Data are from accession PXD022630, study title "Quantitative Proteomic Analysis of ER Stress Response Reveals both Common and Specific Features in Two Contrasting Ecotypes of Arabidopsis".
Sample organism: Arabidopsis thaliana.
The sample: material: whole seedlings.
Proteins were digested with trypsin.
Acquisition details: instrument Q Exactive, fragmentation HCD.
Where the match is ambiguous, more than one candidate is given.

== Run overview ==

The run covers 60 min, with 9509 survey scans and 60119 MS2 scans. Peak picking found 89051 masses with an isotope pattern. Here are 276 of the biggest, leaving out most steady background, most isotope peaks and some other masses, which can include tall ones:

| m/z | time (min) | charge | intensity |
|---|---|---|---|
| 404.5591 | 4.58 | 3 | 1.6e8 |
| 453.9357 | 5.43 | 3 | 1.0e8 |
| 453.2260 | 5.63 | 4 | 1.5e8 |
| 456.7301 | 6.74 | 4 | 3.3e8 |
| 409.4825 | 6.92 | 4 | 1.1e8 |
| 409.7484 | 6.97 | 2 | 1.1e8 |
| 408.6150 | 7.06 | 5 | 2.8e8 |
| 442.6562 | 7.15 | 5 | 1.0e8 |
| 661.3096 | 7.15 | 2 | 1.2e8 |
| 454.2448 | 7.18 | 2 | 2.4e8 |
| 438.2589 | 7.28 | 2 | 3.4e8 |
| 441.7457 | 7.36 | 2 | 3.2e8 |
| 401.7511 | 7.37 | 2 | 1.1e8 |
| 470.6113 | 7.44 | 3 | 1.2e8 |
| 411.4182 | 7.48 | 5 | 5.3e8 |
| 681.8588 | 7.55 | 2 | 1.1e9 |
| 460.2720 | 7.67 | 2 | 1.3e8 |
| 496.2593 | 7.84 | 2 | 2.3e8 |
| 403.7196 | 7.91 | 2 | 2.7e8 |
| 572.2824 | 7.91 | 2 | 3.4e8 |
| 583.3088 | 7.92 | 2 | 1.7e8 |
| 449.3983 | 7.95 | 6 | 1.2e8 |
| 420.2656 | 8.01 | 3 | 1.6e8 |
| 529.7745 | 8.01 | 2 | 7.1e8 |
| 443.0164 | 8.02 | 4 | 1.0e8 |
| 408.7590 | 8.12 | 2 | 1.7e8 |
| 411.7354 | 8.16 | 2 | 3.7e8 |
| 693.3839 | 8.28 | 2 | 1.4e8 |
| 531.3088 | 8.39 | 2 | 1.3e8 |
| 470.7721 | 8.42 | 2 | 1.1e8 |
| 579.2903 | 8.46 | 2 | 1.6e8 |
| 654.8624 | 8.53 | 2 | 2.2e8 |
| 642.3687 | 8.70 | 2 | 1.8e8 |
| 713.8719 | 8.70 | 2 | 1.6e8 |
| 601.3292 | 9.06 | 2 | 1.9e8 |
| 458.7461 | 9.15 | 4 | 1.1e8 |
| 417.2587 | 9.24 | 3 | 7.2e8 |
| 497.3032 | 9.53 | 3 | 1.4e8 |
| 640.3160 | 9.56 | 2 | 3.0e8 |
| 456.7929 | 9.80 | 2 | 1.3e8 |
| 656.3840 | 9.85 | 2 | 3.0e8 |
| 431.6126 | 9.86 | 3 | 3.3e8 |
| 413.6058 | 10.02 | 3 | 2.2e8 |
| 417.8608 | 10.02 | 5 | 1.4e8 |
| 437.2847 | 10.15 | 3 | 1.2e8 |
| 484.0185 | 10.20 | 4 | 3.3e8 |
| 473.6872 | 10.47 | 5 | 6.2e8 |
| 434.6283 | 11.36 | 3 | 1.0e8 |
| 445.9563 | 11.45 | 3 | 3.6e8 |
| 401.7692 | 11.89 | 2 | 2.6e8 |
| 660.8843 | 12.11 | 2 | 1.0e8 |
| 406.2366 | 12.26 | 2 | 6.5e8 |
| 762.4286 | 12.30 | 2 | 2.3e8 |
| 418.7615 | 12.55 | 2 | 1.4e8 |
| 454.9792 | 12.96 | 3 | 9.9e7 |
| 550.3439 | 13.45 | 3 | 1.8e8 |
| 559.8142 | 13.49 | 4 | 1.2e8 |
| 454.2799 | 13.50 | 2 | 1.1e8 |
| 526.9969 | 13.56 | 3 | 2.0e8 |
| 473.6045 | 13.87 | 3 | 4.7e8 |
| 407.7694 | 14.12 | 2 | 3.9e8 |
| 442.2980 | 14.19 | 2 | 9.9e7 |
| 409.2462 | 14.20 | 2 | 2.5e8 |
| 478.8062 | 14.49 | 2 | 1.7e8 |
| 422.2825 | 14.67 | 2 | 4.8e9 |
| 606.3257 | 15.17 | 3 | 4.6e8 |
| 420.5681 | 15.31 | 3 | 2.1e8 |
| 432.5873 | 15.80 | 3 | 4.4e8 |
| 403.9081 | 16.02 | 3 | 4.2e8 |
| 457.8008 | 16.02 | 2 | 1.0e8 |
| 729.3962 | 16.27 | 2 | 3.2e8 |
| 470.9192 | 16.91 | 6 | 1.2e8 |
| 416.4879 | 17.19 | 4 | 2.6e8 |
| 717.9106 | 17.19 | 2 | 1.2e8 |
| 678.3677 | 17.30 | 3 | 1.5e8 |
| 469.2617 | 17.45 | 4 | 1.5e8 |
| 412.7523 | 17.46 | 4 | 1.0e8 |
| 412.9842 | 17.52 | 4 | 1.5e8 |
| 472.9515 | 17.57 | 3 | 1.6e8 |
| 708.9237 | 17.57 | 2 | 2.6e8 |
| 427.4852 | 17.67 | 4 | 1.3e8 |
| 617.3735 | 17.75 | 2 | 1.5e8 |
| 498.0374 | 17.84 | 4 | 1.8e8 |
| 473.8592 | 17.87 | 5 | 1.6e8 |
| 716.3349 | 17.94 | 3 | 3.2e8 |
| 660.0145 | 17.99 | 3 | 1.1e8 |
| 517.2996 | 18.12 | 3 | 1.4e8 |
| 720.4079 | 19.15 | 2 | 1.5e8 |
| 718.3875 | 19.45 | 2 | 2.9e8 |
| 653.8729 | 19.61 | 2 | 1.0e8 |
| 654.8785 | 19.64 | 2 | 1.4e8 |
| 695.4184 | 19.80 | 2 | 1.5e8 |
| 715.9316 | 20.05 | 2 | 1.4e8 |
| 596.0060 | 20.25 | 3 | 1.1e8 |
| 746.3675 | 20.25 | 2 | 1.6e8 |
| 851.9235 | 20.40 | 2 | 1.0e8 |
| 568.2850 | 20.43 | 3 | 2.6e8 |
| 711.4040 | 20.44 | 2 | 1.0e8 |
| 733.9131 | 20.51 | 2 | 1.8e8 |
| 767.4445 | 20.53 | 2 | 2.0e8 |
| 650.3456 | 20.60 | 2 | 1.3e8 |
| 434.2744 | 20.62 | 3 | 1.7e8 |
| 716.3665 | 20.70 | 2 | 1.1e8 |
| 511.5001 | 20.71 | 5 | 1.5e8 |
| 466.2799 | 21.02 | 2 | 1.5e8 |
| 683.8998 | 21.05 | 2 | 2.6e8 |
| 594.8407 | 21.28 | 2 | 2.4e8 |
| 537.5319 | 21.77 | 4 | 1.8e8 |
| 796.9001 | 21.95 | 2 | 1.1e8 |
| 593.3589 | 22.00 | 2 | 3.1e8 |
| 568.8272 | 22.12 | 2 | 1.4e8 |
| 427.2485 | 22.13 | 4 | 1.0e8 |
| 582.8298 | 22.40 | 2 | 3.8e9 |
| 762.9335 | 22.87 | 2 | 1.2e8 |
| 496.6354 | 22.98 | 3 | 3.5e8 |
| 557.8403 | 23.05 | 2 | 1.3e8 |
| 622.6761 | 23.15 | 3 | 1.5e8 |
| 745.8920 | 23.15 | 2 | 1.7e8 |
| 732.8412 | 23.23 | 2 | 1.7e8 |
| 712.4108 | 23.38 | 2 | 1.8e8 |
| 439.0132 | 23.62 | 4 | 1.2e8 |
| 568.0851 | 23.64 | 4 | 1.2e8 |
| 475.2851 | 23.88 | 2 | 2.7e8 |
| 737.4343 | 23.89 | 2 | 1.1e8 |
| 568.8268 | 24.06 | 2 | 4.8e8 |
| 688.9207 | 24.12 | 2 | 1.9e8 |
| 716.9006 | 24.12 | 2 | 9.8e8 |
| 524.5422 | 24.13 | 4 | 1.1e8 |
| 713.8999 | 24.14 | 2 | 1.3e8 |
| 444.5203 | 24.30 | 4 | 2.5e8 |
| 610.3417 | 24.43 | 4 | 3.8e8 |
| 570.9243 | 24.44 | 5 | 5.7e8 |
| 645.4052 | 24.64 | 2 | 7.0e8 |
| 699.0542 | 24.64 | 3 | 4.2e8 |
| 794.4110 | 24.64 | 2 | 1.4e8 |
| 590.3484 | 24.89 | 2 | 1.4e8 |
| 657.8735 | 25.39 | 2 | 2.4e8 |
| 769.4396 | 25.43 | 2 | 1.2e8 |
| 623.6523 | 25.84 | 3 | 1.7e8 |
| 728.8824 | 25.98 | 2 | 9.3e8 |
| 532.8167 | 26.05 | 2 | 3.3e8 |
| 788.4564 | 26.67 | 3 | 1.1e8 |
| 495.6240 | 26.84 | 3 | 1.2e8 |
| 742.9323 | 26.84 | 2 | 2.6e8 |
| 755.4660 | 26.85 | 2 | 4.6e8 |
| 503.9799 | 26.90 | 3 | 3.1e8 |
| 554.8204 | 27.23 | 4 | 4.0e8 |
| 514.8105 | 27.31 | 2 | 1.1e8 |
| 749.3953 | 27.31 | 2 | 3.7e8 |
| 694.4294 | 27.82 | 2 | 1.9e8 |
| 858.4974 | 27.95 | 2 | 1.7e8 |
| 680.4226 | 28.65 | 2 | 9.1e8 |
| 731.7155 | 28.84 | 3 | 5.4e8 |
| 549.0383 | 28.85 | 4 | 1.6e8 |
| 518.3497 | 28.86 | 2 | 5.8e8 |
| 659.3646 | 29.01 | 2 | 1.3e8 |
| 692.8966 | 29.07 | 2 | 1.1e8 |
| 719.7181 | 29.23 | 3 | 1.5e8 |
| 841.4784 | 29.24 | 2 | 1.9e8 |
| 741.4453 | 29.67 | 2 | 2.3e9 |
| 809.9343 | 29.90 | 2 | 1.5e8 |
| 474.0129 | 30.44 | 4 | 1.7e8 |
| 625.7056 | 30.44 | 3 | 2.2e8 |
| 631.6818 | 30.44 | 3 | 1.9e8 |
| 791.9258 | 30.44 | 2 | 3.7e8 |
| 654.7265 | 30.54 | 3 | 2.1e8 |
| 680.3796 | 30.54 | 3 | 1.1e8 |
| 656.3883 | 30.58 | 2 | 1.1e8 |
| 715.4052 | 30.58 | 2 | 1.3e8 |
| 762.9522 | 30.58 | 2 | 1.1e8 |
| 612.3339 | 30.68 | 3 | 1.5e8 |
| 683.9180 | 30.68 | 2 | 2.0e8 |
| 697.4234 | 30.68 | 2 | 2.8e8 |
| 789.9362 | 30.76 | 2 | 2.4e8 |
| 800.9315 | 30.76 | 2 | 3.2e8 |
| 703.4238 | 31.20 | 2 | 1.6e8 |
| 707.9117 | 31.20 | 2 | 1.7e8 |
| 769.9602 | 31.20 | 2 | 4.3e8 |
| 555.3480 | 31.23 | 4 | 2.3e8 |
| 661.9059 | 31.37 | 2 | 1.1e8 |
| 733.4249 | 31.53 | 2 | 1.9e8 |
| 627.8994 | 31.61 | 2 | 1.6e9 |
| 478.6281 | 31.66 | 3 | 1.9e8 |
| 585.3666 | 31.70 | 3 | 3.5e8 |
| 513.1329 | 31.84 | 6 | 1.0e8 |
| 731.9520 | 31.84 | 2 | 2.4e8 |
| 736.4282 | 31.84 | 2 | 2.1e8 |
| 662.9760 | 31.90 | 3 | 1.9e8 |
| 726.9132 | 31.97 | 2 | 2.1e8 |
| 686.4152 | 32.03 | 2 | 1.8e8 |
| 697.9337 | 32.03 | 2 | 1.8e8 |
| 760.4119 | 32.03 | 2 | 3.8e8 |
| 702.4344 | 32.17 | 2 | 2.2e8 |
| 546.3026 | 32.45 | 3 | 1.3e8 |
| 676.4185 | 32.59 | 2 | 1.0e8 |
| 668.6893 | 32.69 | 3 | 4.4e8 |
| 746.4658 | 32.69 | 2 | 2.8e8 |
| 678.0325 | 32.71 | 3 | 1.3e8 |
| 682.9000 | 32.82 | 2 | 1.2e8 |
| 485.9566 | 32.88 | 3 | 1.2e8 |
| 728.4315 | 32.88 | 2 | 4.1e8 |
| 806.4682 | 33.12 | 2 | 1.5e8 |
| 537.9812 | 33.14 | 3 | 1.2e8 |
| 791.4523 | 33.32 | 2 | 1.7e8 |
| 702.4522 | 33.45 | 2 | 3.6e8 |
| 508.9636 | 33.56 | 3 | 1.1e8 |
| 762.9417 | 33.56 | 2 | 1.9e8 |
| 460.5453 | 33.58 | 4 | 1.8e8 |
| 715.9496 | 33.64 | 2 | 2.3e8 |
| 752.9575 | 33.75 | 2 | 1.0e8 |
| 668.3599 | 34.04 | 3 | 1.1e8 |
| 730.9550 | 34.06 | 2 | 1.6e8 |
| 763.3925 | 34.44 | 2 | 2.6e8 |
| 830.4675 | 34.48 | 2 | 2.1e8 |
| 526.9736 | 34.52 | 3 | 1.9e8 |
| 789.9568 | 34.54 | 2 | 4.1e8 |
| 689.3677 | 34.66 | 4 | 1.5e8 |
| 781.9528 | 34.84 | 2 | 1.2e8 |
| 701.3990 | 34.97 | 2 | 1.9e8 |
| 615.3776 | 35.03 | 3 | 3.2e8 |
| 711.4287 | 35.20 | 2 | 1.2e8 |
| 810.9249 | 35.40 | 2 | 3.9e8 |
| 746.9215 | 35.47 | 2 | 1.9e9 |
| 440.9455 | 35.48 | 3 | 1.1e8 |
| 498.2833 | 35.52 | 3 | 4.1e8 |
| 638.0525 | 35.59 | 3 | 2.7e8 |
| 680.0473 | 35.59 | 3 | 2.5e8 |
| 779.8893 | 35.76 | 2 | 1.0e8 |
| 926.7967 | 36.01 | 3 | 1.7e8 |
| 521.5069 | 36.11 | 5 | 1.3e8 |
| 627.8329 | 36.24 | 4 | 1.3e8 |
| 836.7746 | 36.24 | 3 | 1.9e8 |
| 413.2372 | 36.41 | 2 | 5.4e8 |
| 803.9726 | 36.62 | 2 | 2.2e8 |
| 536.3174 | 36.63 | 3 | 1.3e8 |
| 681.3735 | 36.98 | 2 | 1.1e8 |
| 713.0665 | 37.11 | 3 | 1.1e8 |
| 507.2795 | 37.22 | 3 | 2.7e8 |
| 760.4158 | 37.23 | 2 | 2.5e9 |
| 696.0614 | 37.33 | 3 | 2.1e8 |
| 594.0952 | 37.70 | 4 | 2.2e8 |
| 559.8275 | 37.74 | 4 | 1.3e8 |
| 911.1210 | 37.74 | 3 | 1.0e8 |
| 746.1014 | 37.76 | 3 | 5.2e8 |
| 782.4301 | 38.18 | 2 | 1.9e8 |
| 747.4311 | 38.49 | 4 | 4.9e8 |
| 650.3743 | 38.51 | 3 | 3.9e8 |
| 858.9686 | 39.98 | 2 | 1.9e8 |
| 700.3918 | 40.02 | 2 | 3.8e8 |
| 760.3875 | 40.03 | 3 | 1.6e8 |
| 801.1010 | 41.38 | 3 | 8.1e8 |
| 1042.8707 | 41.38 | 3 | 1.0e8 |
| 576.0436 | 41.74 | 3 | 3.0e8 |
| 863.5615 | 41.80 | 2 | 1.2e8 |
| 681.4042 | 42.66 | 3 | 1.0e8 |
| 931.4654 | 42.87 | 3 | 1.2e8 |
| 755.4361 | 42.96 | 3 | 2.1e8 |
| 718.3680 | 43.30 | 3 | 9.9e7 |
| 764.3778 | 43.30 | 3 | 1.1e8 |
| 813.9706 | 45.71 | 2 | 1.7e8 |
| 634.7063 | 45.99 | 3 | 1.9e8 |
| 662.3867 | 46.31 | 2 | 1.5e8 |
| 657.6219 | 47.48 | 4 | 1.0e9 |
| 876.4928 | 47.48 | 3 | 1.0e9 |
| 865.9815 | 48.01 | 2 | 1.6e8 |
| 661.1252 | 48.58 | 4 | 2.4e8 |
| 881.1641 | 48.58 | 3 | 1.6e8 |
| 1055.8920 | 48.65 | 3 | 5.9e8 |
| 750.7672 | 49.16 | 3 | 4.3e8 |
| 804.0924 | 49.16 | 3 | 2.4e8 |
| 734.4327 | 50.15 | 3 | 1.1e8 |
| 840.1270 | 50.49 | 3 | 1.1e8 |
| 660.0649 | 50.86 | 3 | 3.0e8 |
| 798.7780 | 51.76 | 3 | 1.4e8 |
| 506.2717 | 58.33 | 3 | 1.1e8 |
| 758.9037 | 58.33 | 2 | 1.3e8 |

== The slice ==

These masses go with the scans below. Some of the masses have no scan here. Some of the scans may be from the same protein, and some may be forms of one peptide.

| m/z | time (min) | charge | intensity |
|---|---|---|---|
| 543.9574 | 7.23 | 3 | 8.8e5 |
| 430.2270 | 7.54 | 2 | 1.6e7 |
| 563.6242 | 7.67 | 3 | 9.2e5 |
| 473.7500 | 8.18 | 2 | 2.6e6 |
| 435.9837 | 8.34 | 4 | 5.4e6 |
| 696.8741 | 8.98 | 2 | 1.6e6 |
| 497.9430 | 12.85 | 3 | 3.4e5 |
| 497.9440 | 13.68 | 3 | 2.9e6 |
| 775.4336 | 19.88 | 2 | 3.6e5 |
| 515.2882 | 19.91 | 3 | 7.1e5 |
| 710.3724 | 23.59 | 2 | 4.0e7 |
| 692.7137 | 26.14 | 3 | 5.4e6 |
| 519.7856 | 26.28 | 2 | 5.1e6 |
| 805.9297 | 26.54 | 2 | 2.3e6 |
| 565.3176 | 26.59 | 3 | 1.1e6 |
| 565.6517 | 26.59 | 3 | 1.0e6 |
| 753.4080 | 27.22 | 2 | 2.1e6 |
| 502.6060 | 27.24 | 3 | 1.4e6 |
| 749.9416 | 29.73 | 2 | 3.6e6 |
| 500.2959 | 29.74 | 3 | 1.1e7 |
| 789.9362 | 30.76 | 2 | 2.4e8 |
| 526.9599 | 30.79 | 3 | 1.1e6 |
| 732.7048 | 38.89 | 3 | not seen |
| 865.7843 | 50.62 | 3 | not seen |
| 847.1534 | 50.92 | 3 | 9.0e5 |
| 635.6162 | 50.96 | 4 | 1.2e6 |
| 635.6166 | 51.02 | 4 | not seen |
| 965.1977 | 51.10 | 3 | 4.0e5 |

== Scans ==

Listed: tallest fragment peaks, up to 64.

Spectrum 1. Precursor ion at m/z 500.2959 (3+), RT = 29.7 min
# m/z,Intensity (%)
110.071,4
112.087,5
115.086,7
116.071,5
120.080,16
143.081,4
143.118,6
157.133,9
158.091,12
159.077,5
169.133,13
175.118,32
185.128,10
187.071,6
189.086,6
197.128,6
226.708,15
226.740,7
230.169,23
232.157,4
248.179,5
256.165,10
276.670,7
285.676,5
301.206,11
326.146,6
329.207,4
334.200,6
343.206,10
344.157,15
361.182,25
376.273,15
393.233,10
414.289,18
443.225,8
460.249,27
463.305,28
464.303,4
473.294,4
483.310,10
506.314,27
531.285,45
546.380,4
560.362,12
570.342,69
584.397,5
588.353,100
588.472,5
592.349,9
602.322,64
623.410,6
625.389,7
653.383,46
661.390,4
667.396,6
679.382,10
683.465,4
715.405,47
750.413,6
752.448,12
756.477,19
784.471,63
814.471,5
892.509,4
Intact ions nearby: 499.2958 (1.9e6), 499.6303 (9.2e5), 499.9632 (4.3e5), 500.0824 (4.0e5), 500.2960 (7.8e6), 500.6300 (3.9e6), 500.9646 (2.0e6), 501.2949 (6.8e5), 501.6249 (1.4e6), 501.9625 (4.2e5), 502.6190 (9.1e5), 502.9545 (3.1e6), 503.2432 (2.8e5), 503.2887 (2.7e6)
Candidate: [+229.1629]-ALSSPVLAAVGER
Posterior probability: 0.99
Runners-up: none
Source protein: Cullin-associated NEDD8-dissociated protein 1 (CAND1, Q8L5Y6)
Labelled peaks: immonium R-NH3 112.09, AA-CO internal 115.09, AA internal 143.08, LA-CO internal 157.13, y1-NH3 158.09, GE-CO internal 159.08, PV-CO internal 169.13, y1 175.12, LA internal 185.13, GE internal 187.07, PV internal 197.13, cleaved tag 230.17, LAA internal 256.17, b1 301.21, y3-NH3 344.16, y3 361.18, b2 414.29, y4-NH3 443.23, y4 460.25, b3-H2O 483.31, y5 531.29, a4 560.36, b4-H2O 570.34, b4 588.35, y6 602.32, b5-H2O 667.40, y7 715.41, a6 756.48, b6 784.47, y8 814.47
Probably mixed in: [+229.1629]-YLFVASESK[+229.1629] [z=3] - y1 376.27, y2 463.31, b2 506.31, y3 592.35, b3 653.38, y4 679.38, y5 750.41, b4 752.45

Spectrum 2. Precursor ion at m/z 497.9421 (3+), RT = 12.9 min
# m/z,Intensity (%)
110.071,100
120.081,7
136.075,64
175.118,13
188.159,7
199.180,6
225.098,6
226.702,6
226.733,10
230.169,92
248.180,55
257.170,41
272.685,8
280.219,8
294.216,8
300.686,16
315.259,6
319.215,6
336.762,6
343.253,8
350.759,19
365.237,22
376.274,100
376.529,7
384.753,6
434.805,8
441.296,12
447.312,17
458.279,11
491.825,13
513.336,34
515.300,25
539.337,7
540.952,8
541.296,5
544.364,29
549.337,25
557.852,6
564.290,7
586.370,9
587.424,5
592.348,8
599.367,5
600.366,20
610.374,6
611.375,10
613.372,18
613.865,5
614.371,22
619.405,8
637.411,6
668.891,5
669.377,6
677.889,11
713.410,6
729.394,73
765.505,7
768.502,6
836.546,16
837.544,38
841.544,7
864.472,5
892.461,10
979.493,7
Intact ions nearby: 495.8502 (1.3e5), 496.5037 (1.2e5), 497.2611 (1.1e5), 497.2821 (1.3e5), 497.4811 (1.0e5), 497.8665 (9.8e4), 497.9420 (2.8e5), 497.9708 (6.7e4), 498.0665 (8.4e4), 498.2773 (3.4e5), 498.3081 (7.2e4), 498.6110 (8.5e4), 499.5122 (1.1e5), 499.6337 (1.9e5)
Candidate: [+229.1629]-IN[+0.9840]GVDYSHK[+229.1629]
Posterior probability: 0.99
Runners-up: none
Source protein: Cullin-associated NEDD8-dissociated protein 1 (CAND1, Q8L5Y6)
Labelled peaks: immonium H 110.07, immonium Y 136.08, SH internal 225.10, cleaved tag 230.17, y2++ 257.17, y3++ 300.69, a1 315.26, b1 343.25, y1 376.27, b2 458.28, y2 513.34, b3 515.30, a4 586.37, y3 600.37, b4 614.37, b5 729.39, a6 864.47, b6 892.46, b7 979.49

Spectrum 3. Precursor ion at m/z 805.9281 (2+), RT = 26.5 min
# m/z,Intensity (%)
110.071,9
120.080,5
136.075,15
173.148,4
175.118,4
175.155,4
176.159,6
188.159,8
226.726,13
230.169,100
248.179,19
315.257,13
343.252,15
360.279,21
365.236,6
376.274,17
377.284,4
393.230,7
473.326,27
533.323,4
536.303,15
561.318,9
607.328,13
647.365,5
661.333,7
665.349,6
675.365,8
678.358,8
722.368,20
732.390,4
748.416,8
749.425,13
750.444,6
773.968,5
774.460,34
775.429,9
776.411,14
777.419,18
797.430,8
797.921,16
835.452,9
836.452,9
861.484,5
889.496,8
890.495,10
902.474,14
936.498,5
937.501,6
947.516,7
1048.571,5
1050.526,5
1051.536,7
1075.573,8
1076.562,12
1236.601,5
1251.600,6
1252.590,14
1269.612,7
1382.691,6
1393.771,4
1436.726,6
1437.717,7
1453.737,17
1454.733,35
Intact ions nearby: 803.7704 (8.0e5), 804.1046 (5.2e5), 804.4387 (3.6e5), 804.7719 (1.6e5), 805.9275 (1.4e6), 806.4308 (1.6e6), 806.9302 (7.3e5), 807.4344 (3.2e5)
Candidate: [+229.1629]-LW[+31.9898]NTLGEC[+57.0215]K[+229.1629]
Posterior probability: 0.90
Runners-up: none
Source protein: Small ribosomal subunit protein RACK1z (RACK1A, O24456) (or a close relative)
Labelled peaks: cleaved tag 230.17, a1 315.26, b1 343.25, y1 376.27, y1 isotope 377.28, a2 533.32, y2 536.30, b2 561.32, a3 647.37, y3 665.35, b3 675.37, y4 722.37, a4 748.42, b4 776.41, y5 835.45, y5 isotope 836.45, b5 889.50, y6 936.50, y6 isotope 937.50

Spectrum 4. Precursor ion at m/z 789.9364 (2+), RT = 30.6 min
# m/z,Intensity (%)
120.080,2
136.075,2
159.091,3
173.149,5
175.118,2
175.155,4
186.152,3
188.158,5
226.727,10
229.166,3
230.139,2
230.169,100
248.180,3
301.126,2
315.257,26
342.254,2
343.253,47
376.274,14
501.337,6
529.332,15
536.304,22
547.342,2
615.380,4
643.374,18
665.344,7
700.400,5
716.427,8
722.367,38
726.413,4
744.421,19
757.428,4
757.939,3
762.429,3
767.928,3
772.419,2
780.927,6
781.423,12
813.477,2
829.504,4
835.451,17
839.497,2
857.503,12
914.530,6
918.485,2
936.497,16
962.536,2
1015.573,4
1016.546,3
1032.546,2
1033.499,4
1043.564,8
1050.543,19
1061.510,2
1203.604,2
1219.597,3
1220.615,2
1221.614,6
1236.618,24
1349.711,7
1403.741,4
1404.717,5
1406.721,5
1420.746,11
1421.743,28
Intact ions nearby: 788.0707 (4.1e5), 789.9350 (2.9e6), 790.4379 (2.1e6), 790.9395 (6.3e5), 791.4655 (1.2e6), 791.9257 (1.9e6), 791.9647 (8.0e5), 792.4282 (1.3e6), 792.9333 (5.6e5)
Compared with scan 3, the neutral mass is about 31.98 Da lighter. Recurring here: scan 3's b1, y1, y2, y3, y4, y5 and y6. Shifted by that mass: scan 3's b2 to 529.33, b3 to 643.37, b4 to 744.42, b5 to 857.50.
Candidate: [+229.1629]-LWNTLGEC[+57.0215]K[+229.1629]
Posterior probability: 0.99
Runners-up: none
Source protein: Small ribosomal subunit protein RACK1z (RACK1A, O24456) (or a close relative)
Labelled peaks: immonium W 159.09, cleaved tag 230.17, WN internal 301.13, a1 315.26, b1 343.25, y1 376.27, a2 501.34, b2 529.33, y2 536.30, a3 615.38, b3 643.37, y3 665.34, a4 716.43, y4 722.37, b4-H2O 726.41, b4 744.42, p-H2O++ 780.93, p-NH3++ 781.42, a5 829.50, y5 835.45, b5-H2O 839.50, b5 857.50, b6 914.53, y6-H2O 918.49, y6 936.50, a7 1015.57, b7 1043.56, y7 1050.54, b8 1203.60, y8-NH3 1219.60, y8-NH3 isotope 1220.62, y8 1236.62

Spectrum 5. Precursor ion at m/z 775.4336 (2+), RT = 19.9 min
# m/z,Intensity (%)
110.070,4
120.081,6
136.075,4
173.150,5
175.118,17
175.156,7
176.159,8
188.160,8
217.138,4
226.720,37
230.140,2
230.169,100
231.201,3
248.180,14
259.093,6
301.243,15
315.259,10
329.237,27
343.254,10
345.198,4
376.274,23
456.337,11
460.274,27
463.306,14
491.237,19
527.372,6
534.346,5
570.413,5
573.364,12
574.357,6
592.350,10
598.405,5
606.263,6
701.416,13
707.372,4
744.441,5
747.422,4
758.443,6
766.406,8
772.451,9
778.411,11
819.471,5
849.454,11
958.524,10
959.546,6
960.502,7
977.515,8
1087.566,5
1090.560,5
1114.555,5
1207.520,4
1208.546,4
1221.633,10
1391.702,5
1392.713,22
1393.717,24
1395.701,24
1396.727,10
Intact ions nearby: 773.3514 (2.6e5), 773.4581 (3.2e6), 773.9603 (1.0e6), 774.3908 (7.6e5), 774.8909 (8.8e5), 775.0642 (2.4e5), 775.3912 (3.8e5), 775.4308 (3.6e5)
Candidate: [+229.1629]-VMIQAADESK[+229.1629]
Posterior probability: 0.99
Runners-up: none
Source protein: Peroxisomal adenine nucleotide carrier 1 (PNC1, Q9MA90)
Labelled peaks: cleaved tag 230.17, a1 301.24, b1 329.24, y1 376.27, b2 460.27, y2 463.31, b3 573.36, b3 isotope 574.36, y3 592.35, b4 701.42, y4 707.37, b5 772.45, y5 778.41, y6 849.45, b7 958.52, y7-NH3 960.50, y7 977.52, b8 1087.57, y9 1221.63

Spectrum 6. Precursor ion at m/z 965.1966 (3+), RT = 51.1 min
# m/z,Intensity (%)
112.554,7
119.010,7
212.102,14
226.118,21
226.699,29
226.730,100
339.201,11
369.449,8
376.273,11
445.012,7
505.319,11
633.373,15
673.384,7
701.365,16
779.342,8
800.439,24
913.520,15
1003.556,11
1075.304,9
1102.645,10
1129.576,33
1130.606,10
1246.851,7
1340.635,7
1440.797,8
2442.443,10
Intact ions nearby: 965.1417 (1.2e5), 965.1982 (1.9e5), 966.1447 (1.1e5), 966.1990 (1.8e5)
Candidate: [+229.1629]-EENVVLTDPNLPQLVQELQEK[+229.1629]
Posterior probability: 0.99
Runners-up: none
Source protein: NF-X1-type zinc finger protein NFXL1 (NFXL1, Q9SY59)
Labelled peaks: LPQ internal 339.20, y1 376.27, y2 505.32, y3 633.37, b4 701.37, b5 800.44, b6 913.52, y6 1003.56, y7 1102.65, b8 1129.58, y10 1440.80

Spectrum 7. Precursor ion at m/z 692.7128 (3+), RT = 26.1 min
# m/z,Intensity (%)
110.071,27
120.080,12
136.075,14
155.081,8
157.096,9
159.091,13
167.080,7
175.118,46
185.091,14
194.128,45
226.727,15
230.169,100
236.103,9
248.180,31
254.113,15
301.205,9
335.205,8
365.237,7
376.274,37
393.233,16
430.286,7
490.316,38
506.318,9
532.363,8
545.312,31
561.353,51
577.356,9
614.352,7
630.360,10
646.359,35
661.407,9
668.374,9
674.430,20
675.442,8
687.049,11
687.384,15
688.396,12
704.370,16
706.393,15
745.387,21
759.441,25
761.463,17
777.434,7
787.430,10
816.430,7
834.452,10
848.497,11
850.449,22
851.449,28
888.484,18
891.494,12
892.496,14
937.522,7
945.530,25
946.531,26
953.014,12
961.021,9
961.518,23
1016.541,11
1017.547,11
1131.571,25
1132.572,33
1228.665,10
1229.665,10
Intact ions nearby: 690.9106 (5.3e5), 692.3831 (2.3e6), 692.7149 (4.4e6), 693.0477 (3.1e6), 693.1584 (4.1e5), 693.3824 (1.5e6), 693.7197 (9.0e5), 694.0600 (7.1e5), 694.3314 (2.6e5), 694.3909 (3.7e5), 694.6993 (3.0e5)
Candidate: [+229.1629]-TVDTLEGADPSSLANK[+229.1629]
Posterior probability: 0.99
Runners-up: none
Source protein: Monothiol glutaredoxin-S17 (GRXS17, Q9ZPH2)
Labelled peaks: cleaved tag 230.17, y1 376.27, b2 430.29, y2 490.32, b3 545.31, y3 561.35, b4 646.36, y4 674.43, y4 isotope 675.44, b5 759.44, y5 761.46, y6 848.50, b6 888.48, b8 1016.54, b8 isotope 1017.55, b9 1131.57, b9 isotope 1132.57

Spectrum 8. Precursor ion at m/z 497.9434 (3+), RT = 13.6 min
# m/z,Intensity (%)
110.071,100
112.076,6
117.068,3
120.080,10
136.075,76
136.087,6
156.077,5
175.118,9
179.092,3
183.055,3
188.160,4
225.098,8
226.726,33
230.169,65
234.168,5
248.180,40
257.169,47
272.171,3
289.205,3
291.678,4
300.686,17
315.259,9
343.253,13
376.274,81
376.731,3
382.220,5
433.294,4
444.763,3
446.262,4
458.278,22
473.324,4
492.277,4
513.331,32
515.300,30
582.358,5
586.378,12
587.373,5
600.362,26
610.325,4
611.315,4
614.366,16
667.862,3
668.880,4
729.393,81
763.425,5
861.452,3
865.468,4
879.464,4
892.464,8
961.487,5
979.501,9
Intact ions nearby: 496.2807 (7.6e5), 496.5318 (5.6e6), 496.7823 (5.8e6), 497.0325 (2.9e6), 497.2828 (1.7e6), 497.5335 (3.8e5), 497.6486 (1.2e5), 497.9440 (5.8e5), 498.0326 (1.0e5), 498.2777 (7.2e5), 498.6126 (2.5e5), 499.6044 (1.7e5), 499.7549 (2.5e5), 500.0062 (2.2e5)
The same precursor as scan 2. Recurring here: that scan's b4, b5, b6, y1, y2, y2++, y3 and y3++.
Candidate: [+229.1629]-IN[+0.9840]GVDYSHK[+229.1629]
Posterior probability: 0.99
Runners-up: none
Source protein: Cullin-associated NEDD8-dissociated protein 1 (CAND1, Q8L5Y6)
Labelled peaks: immonium H 110.07, immonium Y 136.08, SH internal 225.10, cleaved tag 230.17, y2++ 257.17, y3-H2O++ 291.68, y3++ 300.69, a1 315.26, b1 343.25, y1 376.27, y4++ 382.22, b2 458.28, y2 513.33, b3 515.30, y3-H2O 582.36, a4 586.38, a4 isotope 587.37, y3 600.36, b4 614.37, b5 729.39, y4 763.43, b6 892.46, b7-H2O 961.49

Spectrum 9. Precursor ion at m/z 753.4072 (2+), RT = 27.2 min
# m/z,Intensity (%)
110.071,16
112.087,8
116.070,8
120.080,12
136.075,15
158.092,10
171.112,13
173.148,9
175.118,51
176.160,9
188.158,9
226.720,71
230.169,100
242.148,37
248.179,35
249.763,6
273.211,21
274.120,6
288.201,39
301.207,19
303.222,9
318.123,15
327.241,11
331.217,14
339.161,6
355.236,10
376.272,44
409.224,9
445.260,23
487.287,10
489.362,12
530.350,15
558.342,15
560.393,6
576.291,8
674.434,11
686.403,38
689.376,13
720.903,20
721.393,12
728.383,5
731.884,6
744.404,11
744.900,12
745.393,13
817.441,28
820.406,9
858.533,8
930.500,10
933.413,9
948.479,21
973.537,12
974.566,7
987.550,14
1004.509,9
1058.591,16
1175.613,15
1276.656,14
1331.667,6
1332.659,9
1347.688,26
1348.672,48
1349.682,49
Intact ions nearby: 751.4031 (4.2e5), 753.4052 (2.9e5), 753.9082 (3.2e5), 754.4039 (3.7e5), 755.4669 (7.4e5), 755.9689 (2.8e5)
Candidate: [+229.1629]-TNIQMIGALC[+57.0215]R
Posterior probability: 0.99
Runners-up: none
Source protein: Cullin-associated NEDD8-dissociated protein 1 (CAND1, Q8L5Y6)
Labelled peaks: immonium R-NH3 112.09, y1-NH3 158.09, y1 175.12, cleaved tag 230.17, IGA internal 242.15, a1 303.22, y2-NH3 318.12, b1 331.22, IGAL internal 355.24, b2 445.26, a3 530.35, b3 558.34, y5 576.29, b4 686.40, y6 689.38, p-H2O++ 744.40, p-NH3++ 744.90, p-NH3++ isotope 745.39, b5 817.44, y7 820.41, y8 948.48, b7 987.55, b8 1058.59, y10 1175.61

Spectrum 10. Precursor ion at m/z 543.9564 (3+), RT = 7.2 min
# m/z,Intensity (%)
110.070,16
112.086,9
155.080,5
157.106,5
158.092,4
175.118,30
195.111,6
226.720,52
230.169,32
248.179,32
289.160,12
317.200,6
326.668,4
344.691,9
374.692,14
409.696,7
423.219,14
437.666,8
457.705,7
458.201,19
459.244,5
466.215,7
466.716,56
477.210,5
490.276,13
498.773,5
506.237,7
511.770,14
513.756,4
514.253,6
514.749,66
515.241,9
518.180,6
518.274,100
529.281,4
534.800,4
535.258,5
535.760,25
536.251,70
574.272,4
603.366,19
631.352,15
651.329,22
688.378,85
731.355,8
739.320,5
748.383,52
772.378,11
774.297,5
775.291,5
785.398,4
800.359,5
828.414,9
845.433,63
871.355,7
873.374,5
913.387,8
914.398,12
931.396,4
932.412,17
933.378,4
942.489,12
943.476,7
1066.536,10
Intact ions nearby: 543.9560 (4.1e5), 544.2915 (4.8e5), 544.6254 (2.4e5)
Candidate: [+229.1629]-SSNIGPPPPNQHR
Posterior probability: 0.99
Runners-up: none
Source protein: NF-X1-type zinc finger protein NFXL1 (NFXL1, Q9SY59)
Labelled peaks: immonium H 110.07, immonium R-NH3 112.09, GP internal 155.08, y1-H2O 157.11, y1-NH3 158.09, y1 175.12, PP internal 195.11, cleaved tag 230.17, b1 317.20, y6++ 374.69, y7++ 423.22, a3 490.28, b3 518.27, PPNQH internal 574.27, a4 603.37, b4 631.35, y5 651.33, b5 688.38, y6-NH3 731.36, y6 748.38, y7-NH3 828.41, y7 845.43, y8 942.49

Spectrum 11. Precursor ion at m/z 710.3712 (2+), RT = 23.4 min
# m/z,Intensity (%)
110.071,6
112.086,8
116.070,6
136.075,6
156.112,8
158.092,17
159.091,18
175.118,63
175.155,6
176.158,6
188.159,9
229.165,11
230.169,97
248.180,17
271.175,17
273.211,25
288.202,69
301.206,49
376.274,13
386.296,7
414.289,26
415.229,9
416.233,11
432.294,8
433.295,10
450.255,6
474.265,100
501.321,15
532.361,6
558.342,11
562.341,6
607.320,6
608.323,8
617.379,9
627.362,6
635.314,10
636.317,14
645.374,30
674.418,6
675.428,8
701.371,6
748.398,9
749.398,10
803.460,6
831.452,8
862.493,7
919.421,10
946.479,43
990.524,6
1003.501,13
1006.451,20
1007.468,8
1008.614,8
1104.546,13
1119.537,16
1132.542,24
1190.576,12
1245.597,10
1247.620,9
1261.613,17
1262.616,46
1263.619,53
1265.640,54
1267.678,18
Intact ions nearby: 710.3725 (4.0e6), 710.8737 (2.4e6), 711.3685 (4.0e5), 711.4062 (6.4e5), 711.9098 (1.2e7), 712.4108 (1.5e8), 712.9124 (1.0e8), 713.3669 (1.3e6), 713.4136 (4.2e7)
Candidate: [+229.1629]-ALSGSWDGELR
Posterior probability: 0.99
Runners-up: none
Source protein: Small ribosomal subunit protein RACK1z (RACK1A, O24456) (or a close relative)
Labelled peaks: immonium R-NH3 112.09, y1-NH3 158.09, immonium W 159.09, y1 175.12, cleaved tag 230.17, y2-NH3 271.18, a1 273.21, y2 288.20, b1 301.21, a2 386.30, b2 414.29, y4 474.27, b3 501.32, b4 558.34, a5 617.38, b5-H2O 627.36, b5 645.37, p-H2O++ 701.37, a6 803.46, b6 831.45, y8 919.42, b7 946.48, b8 1003.50, y9 1006.45, y9 isotope 1007.47, a9 1104.55, y10 1119.54, b9 1132.54

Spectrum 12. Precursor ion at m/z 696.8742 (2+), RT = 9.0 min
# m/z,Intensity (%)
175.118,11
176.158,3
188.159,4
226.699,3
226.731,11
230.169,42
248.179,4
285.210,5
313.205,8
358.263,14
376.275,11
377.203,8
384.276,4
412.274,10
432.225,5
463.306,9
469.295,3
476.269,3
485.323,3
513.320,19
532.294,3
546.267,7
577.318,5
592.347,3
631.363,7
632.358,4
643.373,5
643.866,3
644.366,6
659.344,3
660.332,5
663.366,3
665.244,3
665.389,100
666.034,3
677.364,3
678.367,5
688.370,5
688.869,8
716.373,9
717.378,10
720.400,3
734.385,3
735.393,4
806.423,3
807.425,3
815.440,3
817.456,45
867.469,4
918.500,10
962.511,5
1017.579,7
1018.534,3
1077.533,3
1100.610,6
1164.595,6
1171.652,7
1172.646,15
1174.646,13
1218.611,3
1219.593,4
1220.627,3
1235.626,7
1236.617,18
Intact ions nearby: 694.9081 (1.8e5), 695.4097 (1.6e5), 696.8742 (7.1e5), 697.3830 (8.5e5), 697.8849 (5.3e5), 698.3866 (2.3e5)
Candidate: [+229.1629]-SDNIGPPPPNR
Posterior probability: 0.90
Runners-up: none
Source protein: NF-X1-type zinc finger protein NFXL1 (NFXL1, Q9SY59)
Labelled peaks: y1 175.12, cleaved tag 230.17, b2 432.23, b3 546.27, a4 631.36, a4 isotope 632.36, b4 659.34, y6-NH3 660.33, y6 677.36, a5 688.37, b5 716.37, y7 734.39, b10 1218.61

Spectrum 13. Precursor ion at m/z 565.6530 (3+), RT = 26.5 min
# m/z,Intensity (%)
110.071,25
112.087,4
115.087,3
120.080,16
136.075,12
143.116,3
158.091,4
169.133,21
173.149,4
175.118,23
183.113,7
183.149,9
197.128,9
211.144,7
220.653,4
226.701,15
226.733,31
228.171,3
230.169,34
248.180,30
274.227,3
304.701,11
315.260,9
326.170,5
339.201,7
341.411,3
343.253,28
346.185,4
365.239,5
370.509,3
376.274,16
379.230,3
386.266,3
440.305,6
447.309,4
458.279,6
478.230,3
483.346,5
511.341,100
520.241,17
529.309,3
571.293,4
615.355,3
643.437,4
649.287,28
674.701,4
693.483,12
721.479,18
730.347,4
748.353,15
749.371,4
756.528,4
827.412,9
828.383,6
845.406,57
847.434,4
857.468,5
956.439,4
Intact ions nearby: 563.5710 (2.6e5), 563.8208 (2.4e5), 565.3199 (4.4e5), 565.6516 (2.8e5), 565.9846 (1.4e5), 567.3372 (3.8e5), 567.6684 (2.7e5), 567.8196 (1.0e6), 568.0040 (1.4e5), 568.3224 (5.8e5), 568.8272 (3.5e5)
Candidate: [+229.1629]-LPAPLQPVESSGNR at M+1
Posterior probability: 0.99
Runners-up: none
Source protein: NF-X1-type zinc finger protein NFXL1 (NFXL1, Q9SY59)
Labelled peaks: immonium R-NH3 112.09, y1-NH3 158.09, PV-CO internal 169.13, y1 175.12, PL-CO internal 183.15, PV internal 197.13, PL internal 211.14, cleaved tag 230.17, a1 315.26, PVE internal 326.17, PLQ internal 339.20, b1 343.25, y3 346.19, PAPL internal 379.23, b2 440.31, y9-H2O++ 478.23, a3 483.35, b3 511.34, y5 520.24, y6 649.29, a5 693.48, b5 721.48, y7-H2O 730.35, y7 748.35, y8-NH3 828.38, y8 845.41, y9-NH3 956.44

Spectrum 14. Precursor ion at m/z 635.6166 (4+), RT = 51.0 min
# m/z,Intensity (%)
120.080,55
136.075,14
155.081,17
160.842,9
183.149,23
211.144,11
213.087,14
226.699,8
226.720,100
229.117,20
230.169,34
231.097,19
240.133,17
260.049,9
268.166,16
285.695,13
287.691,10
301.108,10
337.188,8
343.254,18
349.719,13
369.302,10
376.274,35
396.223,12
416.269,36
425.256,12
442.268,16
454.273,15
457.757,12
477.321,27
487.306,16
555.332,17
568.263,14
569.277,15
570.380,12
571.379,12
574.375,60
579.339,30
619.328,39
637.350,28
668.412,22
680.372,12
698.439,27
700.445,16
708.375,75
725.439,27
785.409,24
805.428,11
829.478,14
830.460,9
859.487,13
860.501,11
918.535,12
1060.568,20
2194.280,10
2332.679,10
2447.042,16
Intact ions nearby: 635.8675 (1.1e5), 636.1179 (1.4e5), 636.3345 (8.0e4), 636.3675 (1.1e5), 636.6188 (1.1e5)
Candidate: [+229.1629]-IVQQMTEIIPGLQGDLPTK[+229.1629]
Posterior probability: 0.99
Runners-up: none
Source protein: Glycosyl hydrolase family protein (BGLC1, A0A1P8BG25)
Labelled peaks: cleaved tag 230.17, IPG internal 268.17, y3++ 287.69, b1 343.25, y1 376.27, PGLQ internal 396.22, y2 477.32, PGLQGD internal 568.26, b3 570.38, y3 574.38, y9++ 579.34, b4 698.44, b5 829.48

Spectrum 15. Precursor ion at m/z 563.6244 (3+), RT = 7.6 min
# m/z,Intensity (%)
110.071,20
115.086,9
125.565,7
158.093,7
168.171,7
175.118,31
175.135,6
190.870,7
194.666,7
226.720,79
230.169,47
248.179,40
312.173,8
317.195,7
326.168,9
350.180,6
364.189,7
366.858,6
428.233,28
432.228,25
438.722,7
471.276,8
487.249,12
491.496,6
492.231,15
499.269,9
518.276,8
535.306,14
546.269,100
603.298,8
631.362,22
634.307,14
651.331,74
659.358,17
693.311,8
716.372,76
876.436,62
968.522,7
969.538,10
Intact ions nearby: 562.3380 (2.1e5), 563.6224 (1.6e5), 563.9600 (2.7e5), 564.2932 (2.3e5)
Candidate: [+229.1629]-SDNIGPPQPNQHR
Posterior probability: 0.99
Runners-up: none
Source protein: NF-X1-type zinc finger protein NFXL1 (NFXL1, Q9SY59)
Labelled peaks: immonium H 110.07, y1-NH3 158.09, y1 175.12, cleaved tag 230.17, y2 312.17, b1 317.20, y5++ 326.17, b2 432.23, y7++ 438.72, y8++ 487.25, a3 518.28, b3 546.27, a4 631.36, y5-NH3 634.31, y5 651.33, b4 659.36, b5 716.37, y7 876.44

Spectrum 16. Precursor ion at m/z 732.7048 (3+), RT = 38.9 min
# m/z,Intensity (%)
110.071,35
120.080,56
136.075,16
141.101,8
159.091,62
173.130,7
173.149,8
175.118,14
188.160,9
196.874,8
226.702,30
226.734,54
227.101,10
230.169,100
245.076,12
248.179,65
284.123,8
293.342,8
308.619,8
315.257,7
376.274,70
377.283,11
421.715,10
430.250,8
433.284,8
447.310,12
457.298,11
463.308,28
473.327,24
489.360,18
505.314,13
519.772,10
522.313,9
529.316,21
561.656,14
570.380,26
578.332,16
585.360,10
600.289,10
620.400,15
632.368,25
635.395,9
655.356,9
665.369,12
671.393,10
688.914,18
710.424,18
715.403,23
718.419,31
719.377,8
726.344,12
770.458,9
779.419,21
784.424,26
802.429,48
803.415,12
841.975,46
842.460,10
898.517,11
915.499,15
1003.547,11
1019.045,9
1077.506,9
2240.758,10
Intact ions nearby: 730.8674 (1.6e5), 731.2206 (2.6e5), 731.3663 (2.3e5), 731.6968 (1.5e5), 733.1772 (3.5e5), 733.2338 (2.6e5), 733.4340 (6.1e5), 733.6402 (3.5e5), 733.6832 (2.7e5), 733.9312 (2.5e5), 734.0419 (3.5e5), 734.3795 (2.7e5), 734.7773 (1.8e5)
Candidate: [+229.1629]-EAVWSIWDEANSDSK[+229.1629] at M+1
Posterior probability: 0.99
Runners-up: none
Source protein: Chaperone protein ClpD, chloroplastic (CLPD, P42762)
Labelled peaks: immonium W 159.09, cleaved tag 230.17, y1 376.27, y1 isotope 377.28, b2 430.25, y2 463.31, b3 529.32, y3 578.33, y4 665.37, b4 715.40, y5 779.42, b5-H2O 784.42, b5 802.43, b6 915.50, y8-NH3 1077.51

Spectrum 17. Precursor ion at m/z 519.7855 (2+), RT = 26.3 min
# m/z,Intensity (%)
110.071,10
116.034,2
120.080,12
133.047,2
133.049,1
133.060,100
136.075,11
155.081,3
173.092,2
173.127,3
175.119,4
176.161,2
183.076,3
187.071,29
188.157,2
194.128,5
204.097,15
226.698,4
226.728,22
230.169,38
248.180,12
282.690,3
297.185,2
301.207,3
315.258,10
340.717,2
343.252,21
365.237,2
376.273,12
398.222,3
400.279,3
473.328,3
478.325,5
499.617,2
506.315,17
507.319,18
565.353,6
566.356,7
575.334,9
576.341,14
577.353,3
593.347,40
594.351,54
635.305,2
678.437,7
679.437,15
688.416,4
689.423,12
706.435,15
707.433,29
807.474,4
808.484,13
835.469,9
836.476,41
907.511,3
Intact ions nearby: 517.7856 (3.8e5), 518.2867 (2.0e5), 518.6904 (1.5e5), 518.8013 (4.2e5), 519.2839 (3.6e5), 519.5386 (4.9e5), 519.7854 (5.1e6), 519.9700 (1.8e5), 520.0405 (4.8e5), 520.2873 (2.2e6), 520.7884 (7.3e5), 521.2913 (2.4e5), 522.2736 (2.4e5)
Candidate: [+229.1629]-LYSLEAN
Posterior probability: 0.99
Runners-up: none
Source protein: Small ribosomal subunit protein RACK1z (RACK1A, O24456)
Labelled peaks: y1-NH3 116.03, y1 133.06, immonium Y 136.08, y2-NH3 187.07, y2 204.10, cleaved tag 230.17, a1 315.26, b1 343.25, a2 478.33, b2 506.32, a3 565.35, b3-H2O 575.33, b3 593.35, a4 678.44, b4-H2O 688.42, b4 706.44, a5 807.47, b5 835.47

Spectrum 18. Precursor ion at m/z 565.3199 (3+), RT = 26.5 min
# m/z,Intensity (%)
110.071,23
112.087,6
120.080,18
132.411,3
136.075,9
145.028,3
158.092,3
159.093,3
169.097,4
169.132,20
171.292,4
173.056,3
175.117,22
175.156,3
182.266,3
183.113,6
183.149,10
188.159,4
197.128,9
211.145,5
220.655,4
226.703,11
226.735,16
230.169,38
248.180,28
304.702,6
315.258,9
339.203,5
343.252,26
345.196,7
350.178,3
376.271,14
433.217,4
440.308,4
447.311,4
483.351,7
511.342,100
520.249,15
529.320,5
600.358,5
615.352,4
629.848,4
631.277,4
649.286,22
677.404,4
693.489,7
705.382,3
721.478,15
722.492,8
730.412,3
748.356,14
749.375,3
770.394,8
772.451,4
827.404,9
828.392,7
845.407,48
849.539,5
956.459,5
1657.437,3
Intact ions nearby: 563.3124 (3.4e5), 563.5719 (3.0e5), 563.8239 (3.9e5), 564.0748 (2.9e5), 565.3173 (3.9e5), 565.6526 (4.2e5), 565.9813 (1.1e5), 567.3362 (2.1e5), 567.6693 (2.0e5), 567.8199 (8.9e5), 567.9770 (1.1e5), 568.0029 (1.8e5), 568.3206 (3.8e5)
Candidate: [+229.1629]-LPAPLQPVESSGNR
Posterior probability: 0.90
Runners-up: none
Source protein: NF-X1-type zinc finger protein NFXL1 (NFXL1, Q9SY59)
Labelled peaks: immonium R-NH3 112.09, y1-NH3 158.09, PA internal 169.10, PV-CO internal 169.13, y1 175.12, PL-CO internal 183.15, PV internal 197.13, PL internal 211.15, cleaved tag 230.17, a1 315.26, PLQ internal 339.20, b1 343.25, y4 433.22, b2 440.31, a3 483.35, b3 511.34, y5 520.25, y6-H2O 631.28, y6 649.29, a5 693.49, b5 721.48, b5 isotope 722.49, y7 748.36, y8-H2O 827.40, y8-NH3 828.39, y8 845.41, b6 849.54

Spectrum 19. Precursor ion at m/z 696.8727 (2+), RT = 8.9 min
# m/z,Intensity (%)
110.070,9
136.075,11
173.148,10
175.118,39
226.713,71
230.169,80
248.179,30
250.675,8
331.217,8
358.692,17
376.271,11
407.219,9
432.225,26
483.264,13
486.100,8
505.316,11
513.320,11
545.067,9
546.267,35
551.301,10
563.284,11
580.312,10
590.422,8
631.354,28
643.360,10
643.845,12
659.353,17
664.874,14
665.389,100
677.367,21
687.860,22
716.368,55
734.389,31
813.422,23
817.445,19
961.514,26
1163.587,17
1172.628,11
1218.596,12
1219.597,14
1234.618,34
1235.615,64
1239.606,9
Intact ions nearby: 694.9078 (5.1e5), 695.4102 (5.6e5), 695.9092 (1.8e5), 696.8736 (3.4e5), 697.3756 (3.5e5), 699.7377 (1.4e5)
The same precursor as scan 12 and at about the same time. Recurring here: that scan's b2, b3, b4, b5, y1, y6 and y7.
Candidate: [+229.1629]-SDNIGPPPPNR
Posterior probability: 0.99
Runners-up: none
Source protein: NF-X1-type zinc finger protein NFXL1 (NFXL1, Q9SY59)
Labelled peaks: y1 175.12, cleaved tag 230.17, b2 432.23, y4 483.26, b3 546.27, y5-NH3 563.28, y5 580.31, a4 631.35, b4 659.35, y6 677.37, p-H2O++ 687.86, b5 716.37, y7 734.39, b6 813.42, y9 961.51

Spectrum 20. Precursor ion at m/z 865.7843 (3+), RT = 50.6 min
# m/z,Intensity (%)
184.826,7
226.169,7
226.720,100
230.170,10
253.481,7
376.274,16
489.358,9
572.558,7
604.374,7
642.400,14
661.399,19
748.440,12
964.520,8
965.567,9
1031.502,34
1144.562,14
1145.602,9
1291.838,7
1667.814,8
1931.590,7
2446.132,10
Candidate: [+229.1629]-GELIGGC[+57.0215]DIIMELSESGDLK[+229.1629] at M+1
Posterior probability: 0.90
Runners-up: none
Source protein: Monothiol glutaredoxin-S17 (GRXS17, Q9ZPH2)
Labelled peaks: cleaved tag 230.17, y1 376.27, y2 489.36, y3 604.37, b4 642.40, y4 661.40, y5 748.44, y7 964.52, b8 1031.50, b9 1144.56, y19-H2O++ 1145.60

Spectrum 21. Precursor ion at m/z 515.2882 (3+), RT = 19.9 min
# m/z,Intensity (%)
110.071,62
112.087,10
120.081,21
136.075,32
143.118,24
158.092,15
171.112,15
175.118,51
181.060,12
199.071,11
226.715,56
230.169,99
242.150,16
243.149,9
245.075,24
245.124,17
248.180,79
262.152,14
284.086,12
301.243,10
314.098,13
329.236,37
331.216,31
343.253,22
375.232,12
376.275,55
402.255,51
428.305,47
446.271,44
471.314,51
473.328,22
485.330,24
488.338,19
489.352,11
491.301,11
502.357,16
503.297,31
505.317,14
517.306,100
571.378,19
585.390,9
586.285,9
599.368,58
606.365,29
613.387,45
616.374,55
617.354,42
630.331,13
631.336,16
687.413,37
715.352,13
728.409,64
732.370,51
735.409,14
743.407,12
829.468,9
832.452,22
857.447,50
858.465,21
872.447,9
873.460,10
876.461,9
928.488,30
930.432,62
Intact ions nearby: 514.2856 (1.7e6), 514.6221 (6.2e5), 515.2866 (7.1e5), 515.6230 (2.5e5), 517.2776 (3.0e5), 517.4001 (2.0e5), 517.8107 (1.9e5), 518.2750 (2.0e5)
Candidate: [+229.1629]-VVGQDEAVAAISR
Posterior probability: 0.90
Runners-up: none
Source protein: Chaperone protein ClpD, chloroplastic (CLPD, P42762)
Labelled peaks: immonium R-NH3 112.09, y1-NH3 158.09, y1 175.12, cleaved tag 230.17, AVA internal 242.15, y2-NH3 245.12, y2 262.15, a1 301.24, b1 329.24, y3 375.23, b2 428.31, y4 446.27, b3 485.33, y5 517.31, a4 585.39, b4 613.39, y6 616.37, y7 687.41, b5 728.41, a6 829.47, b6 857.45, b6 isotope 858.47, b7 928.49

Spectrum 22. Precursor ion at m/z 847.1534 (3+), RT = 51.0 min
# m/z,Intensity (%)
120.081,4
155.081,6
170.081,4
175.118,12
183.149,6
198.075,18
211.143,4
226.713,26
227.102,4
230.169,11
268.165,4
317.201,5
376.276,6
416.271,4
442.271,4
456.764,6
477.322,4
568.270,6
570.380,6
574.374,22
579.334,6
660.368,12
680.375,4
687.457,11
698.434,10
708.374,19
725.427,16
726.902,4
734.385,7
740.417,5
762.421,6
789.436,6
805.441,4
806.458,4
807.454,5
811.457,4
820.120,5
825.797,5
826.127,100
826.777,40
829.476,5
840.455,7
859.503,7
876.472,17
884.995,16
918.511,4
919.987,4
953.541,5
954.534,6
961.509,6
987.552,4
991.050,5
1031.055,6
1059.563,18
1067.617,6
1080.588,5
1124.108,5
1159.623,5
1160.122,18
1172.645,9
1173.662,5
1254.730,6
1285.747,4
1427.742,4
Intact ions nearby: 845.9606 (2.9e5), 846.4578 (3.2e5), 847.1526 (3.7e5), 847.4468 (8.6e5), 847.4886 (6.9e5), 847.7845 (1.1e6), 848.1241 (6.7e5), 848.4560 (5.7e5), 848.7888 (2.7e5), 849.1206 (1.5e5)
The same neutral mass as scan 14, at another charge and at about the same time. The peaks in common include scan 14's b3, b4, b5, y1, y2, y3 and y9++.
Candidate: [+229.1629]-IVQQMTEIIPGLQGDLPTK[+229.1629]
Posterior probability: 0.99
Runners-up: none
Source protein: Glycosyl hydrolase family protein (BGLC1, A0A1P8BG25)
Labelled peaks: cleaved tag 230.17, IPG internal 268.17, y1 376.28, y2 477.32, PGLQGD internal 568.27, b3 570.38, y3 574.37, y9++ 579.33, y4 687.46, b4 698.43, b5-H2O 811.46, b5 829.48, y6 859.50, y7 987.55, b7 1059.56, b8 1172.65, b8 isotope 1173.66, y10 1254.73, b9 1285.75

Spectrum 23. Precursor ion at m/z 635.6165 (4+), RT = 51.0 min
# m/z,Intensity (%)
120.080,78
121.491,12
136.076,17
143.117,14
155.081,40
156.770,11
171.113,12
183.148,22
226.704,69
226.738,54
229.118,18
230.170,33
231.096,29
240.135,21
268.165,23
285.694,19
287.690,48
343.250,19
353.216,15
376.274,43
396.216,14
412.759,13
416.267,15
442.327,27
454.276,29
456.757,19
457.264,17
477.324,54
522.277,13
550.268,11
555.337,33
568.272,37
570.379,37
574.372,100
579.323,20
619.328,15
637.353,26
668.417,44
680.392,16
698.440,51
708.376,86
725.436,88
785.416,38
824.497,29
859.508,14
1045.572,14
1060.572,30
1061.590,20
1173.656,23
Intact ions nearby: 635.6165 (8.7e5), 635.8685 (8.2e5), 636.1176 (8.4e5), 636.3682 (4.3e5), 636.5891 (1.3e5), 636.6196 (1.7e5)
The same precursor as scan 14 and at about the same time. Recurring here: that scan's b1, b3, b4, y1, y2, y3 and y3++.
Candidate: [+229.1629]-IVQQMTEIIPGLQGDLPTK[+229.1629]
Posterior probability: 0.99
Runners-up: none
Source protein: Glycosyl hydrolase family protein (BGLC1, A0A1P8BG25)
Labelled peaks: cleaved tag 230.17, IPG internal 268.17, y3++ 287.69, b1 343.25, y1 376.27, PGLQ internal 396.22, b2 442.33, TEII internal 457.26, y2 477.32, PGLQGD internal 568.27, b3 570.38, y3 574.37, y9++ 579.32, b4 698.44, y6 859.51

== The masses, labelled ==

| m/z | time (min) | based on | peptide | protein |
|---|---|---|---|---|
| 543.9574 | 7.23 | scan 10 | [+229.1629]-SSNIGPPPPNQHR | NFXL1 |
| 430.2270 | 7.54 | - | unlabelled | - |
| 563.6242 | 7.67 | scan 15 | [+229.1629]-SDNIGPPQPNQHR | NFXL1 |
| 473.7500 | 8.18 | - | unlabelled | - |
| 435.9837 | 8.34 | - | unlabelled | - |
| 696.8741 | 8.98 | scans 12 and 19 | [+229.1629]-SDNIGPPPPNR | NFXL1 |
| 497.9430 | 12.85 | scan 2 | [+229.1629]-IN[+0.9840]GVDYSHK[+229.1629] | CAND1 |
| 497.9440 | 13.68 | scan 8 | [+229.1629]-IN[+0.9840]GVDYSHK[+229.1629] | CAND1 |
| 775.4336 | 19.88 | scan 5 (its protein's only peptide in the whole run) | [+229.1629]-VMIQAADESK[+229.1629] | PNC1 (rests on one peptide) |
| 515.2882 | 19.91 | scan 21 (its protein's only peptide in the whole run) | [+229.1629]-VVGQDEAVAAISR | CLPD (rests on one peptide) |
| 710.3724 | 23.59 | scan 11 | [+229.1629]-ALSGSWDGELR | RACK1A (or a close relative) |
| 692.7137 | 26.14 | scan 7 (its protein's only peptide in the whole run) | [+229.1629]-TVDTLEGADPSSLANK[+229.1629] | GRXS17 (rests on one peptide) |
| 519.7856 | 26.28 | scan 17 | [+229.1629]-LYSLEAN | RACK1A |
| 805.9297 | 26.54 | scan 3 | [+229.1629]-LW[+31.9898]NTLGEC[+57.0215]K[+229.1629] | RACK1A (or a close relative) |
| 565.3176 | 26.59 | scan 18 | [+229.1629]-LPAPLQPVESSGNR | NFXL1 |
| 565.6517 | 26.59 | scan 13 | [+229.1629]-LPAPLQPVESSGNR at M+1 | NFXL1 |
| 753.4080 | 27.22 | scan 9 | [+229.1629]-TNIQMIGALC[+57.0215]R | CAND1 |
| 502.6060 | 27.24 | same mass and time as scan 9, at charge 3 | [+229.1629]-TNIQMIGALC[+57.0215]R | CAND1 |
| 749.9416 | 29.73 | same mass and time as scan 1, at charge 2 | [+229.1629]-ALSSPVLAAVGER | CAND1 |
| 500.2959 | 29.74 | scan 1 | [+229.1629]-ALSSPVLAAVGER | CAND1 |
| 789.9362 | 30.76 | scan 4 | [+229.1629]-LWNTLGEC[+57.0215]K[+229.1629] | RACK1A (or a close relative) |
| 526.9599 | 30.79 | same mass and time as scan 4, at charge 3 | [+229.1629]-LWNTLGEC[+57.0215]K[+229.1629] | RACK1A (or a close relative) |
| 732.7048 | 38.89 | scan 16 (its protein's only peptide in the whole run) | [+229.1629]-EAVWSIWDEANSDSK[+229.1629] at M+1 | CLPD (rests on one peptide) |
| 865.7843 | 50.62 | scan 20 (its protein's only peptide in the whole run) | [+229.1629]-GELIGGC[+57.0215]DIIMELSESGDLK[+229.1629] at M+1 | GRXS17 (rests on one peptide) |
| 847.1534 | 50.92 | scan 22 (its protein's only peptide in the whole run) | [+229.1629]-IVQQMTEIIPGLQGDLPTK[+229.1629] | BGLC1 (rests on one peptide) |
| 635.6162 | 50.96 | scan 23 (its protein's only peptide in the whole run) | [+229.1629]-IVQQMTEIIPGLQGDLPTK[+229.1629] | BGLC1 (rests on one peptide) |
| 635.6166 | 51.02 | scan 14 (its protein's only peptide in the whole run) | [+229.1629]-IVQQMTEIIPGLQGDLPTK[+229.1629] | BGLC1 (rests on one peptide) |
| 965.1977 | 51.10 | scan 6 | [+229.1629]-EENVVLTDPNLPQLVQELQEK[+229.1629] | NFXL1 |

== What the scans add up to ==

- Scans 1, 2, 8 and 9: 3 peptides of Cullin-associated NEDD8-dissociated protein 1 (CAND1, Q8L5Y6). These scans cover residues 230-240, 512-524 and 1187-1195 of its 1219 residues.
- Scans 3, 4, 11 and 17: 3 peptides of Small ribosomal subunit protein RACK1z (RACK1A, O24456). These scans cover residues 78-88, 131-139 and 229-235 of its 327 residues. 2 of the peptides could also come from a close relative.
- Scans 6, 10, 12, 13, 15, 18 and 19: 5 peptides of NF-X1-type zinc finger protein NFXL1 (NFXL1, Q9SY59). These scans cover residues 80-92, 104-116, 152-162, 195-215 and 824-837 of its 1188 residues.
- Scans 7 and 20: 2 peptides of Monothiol glutaredoxin-S17 (GRXS17, Q9ZPH2). These scans cover residues 86-101 and 464-483 of its 488 residues.
- Scans 16 and 21: 2 peptides of Chaperone protein ClpD, chloroplastic (CLPD, P42762). These scans cover residues 137-151 and 629-641 of its 945 residues.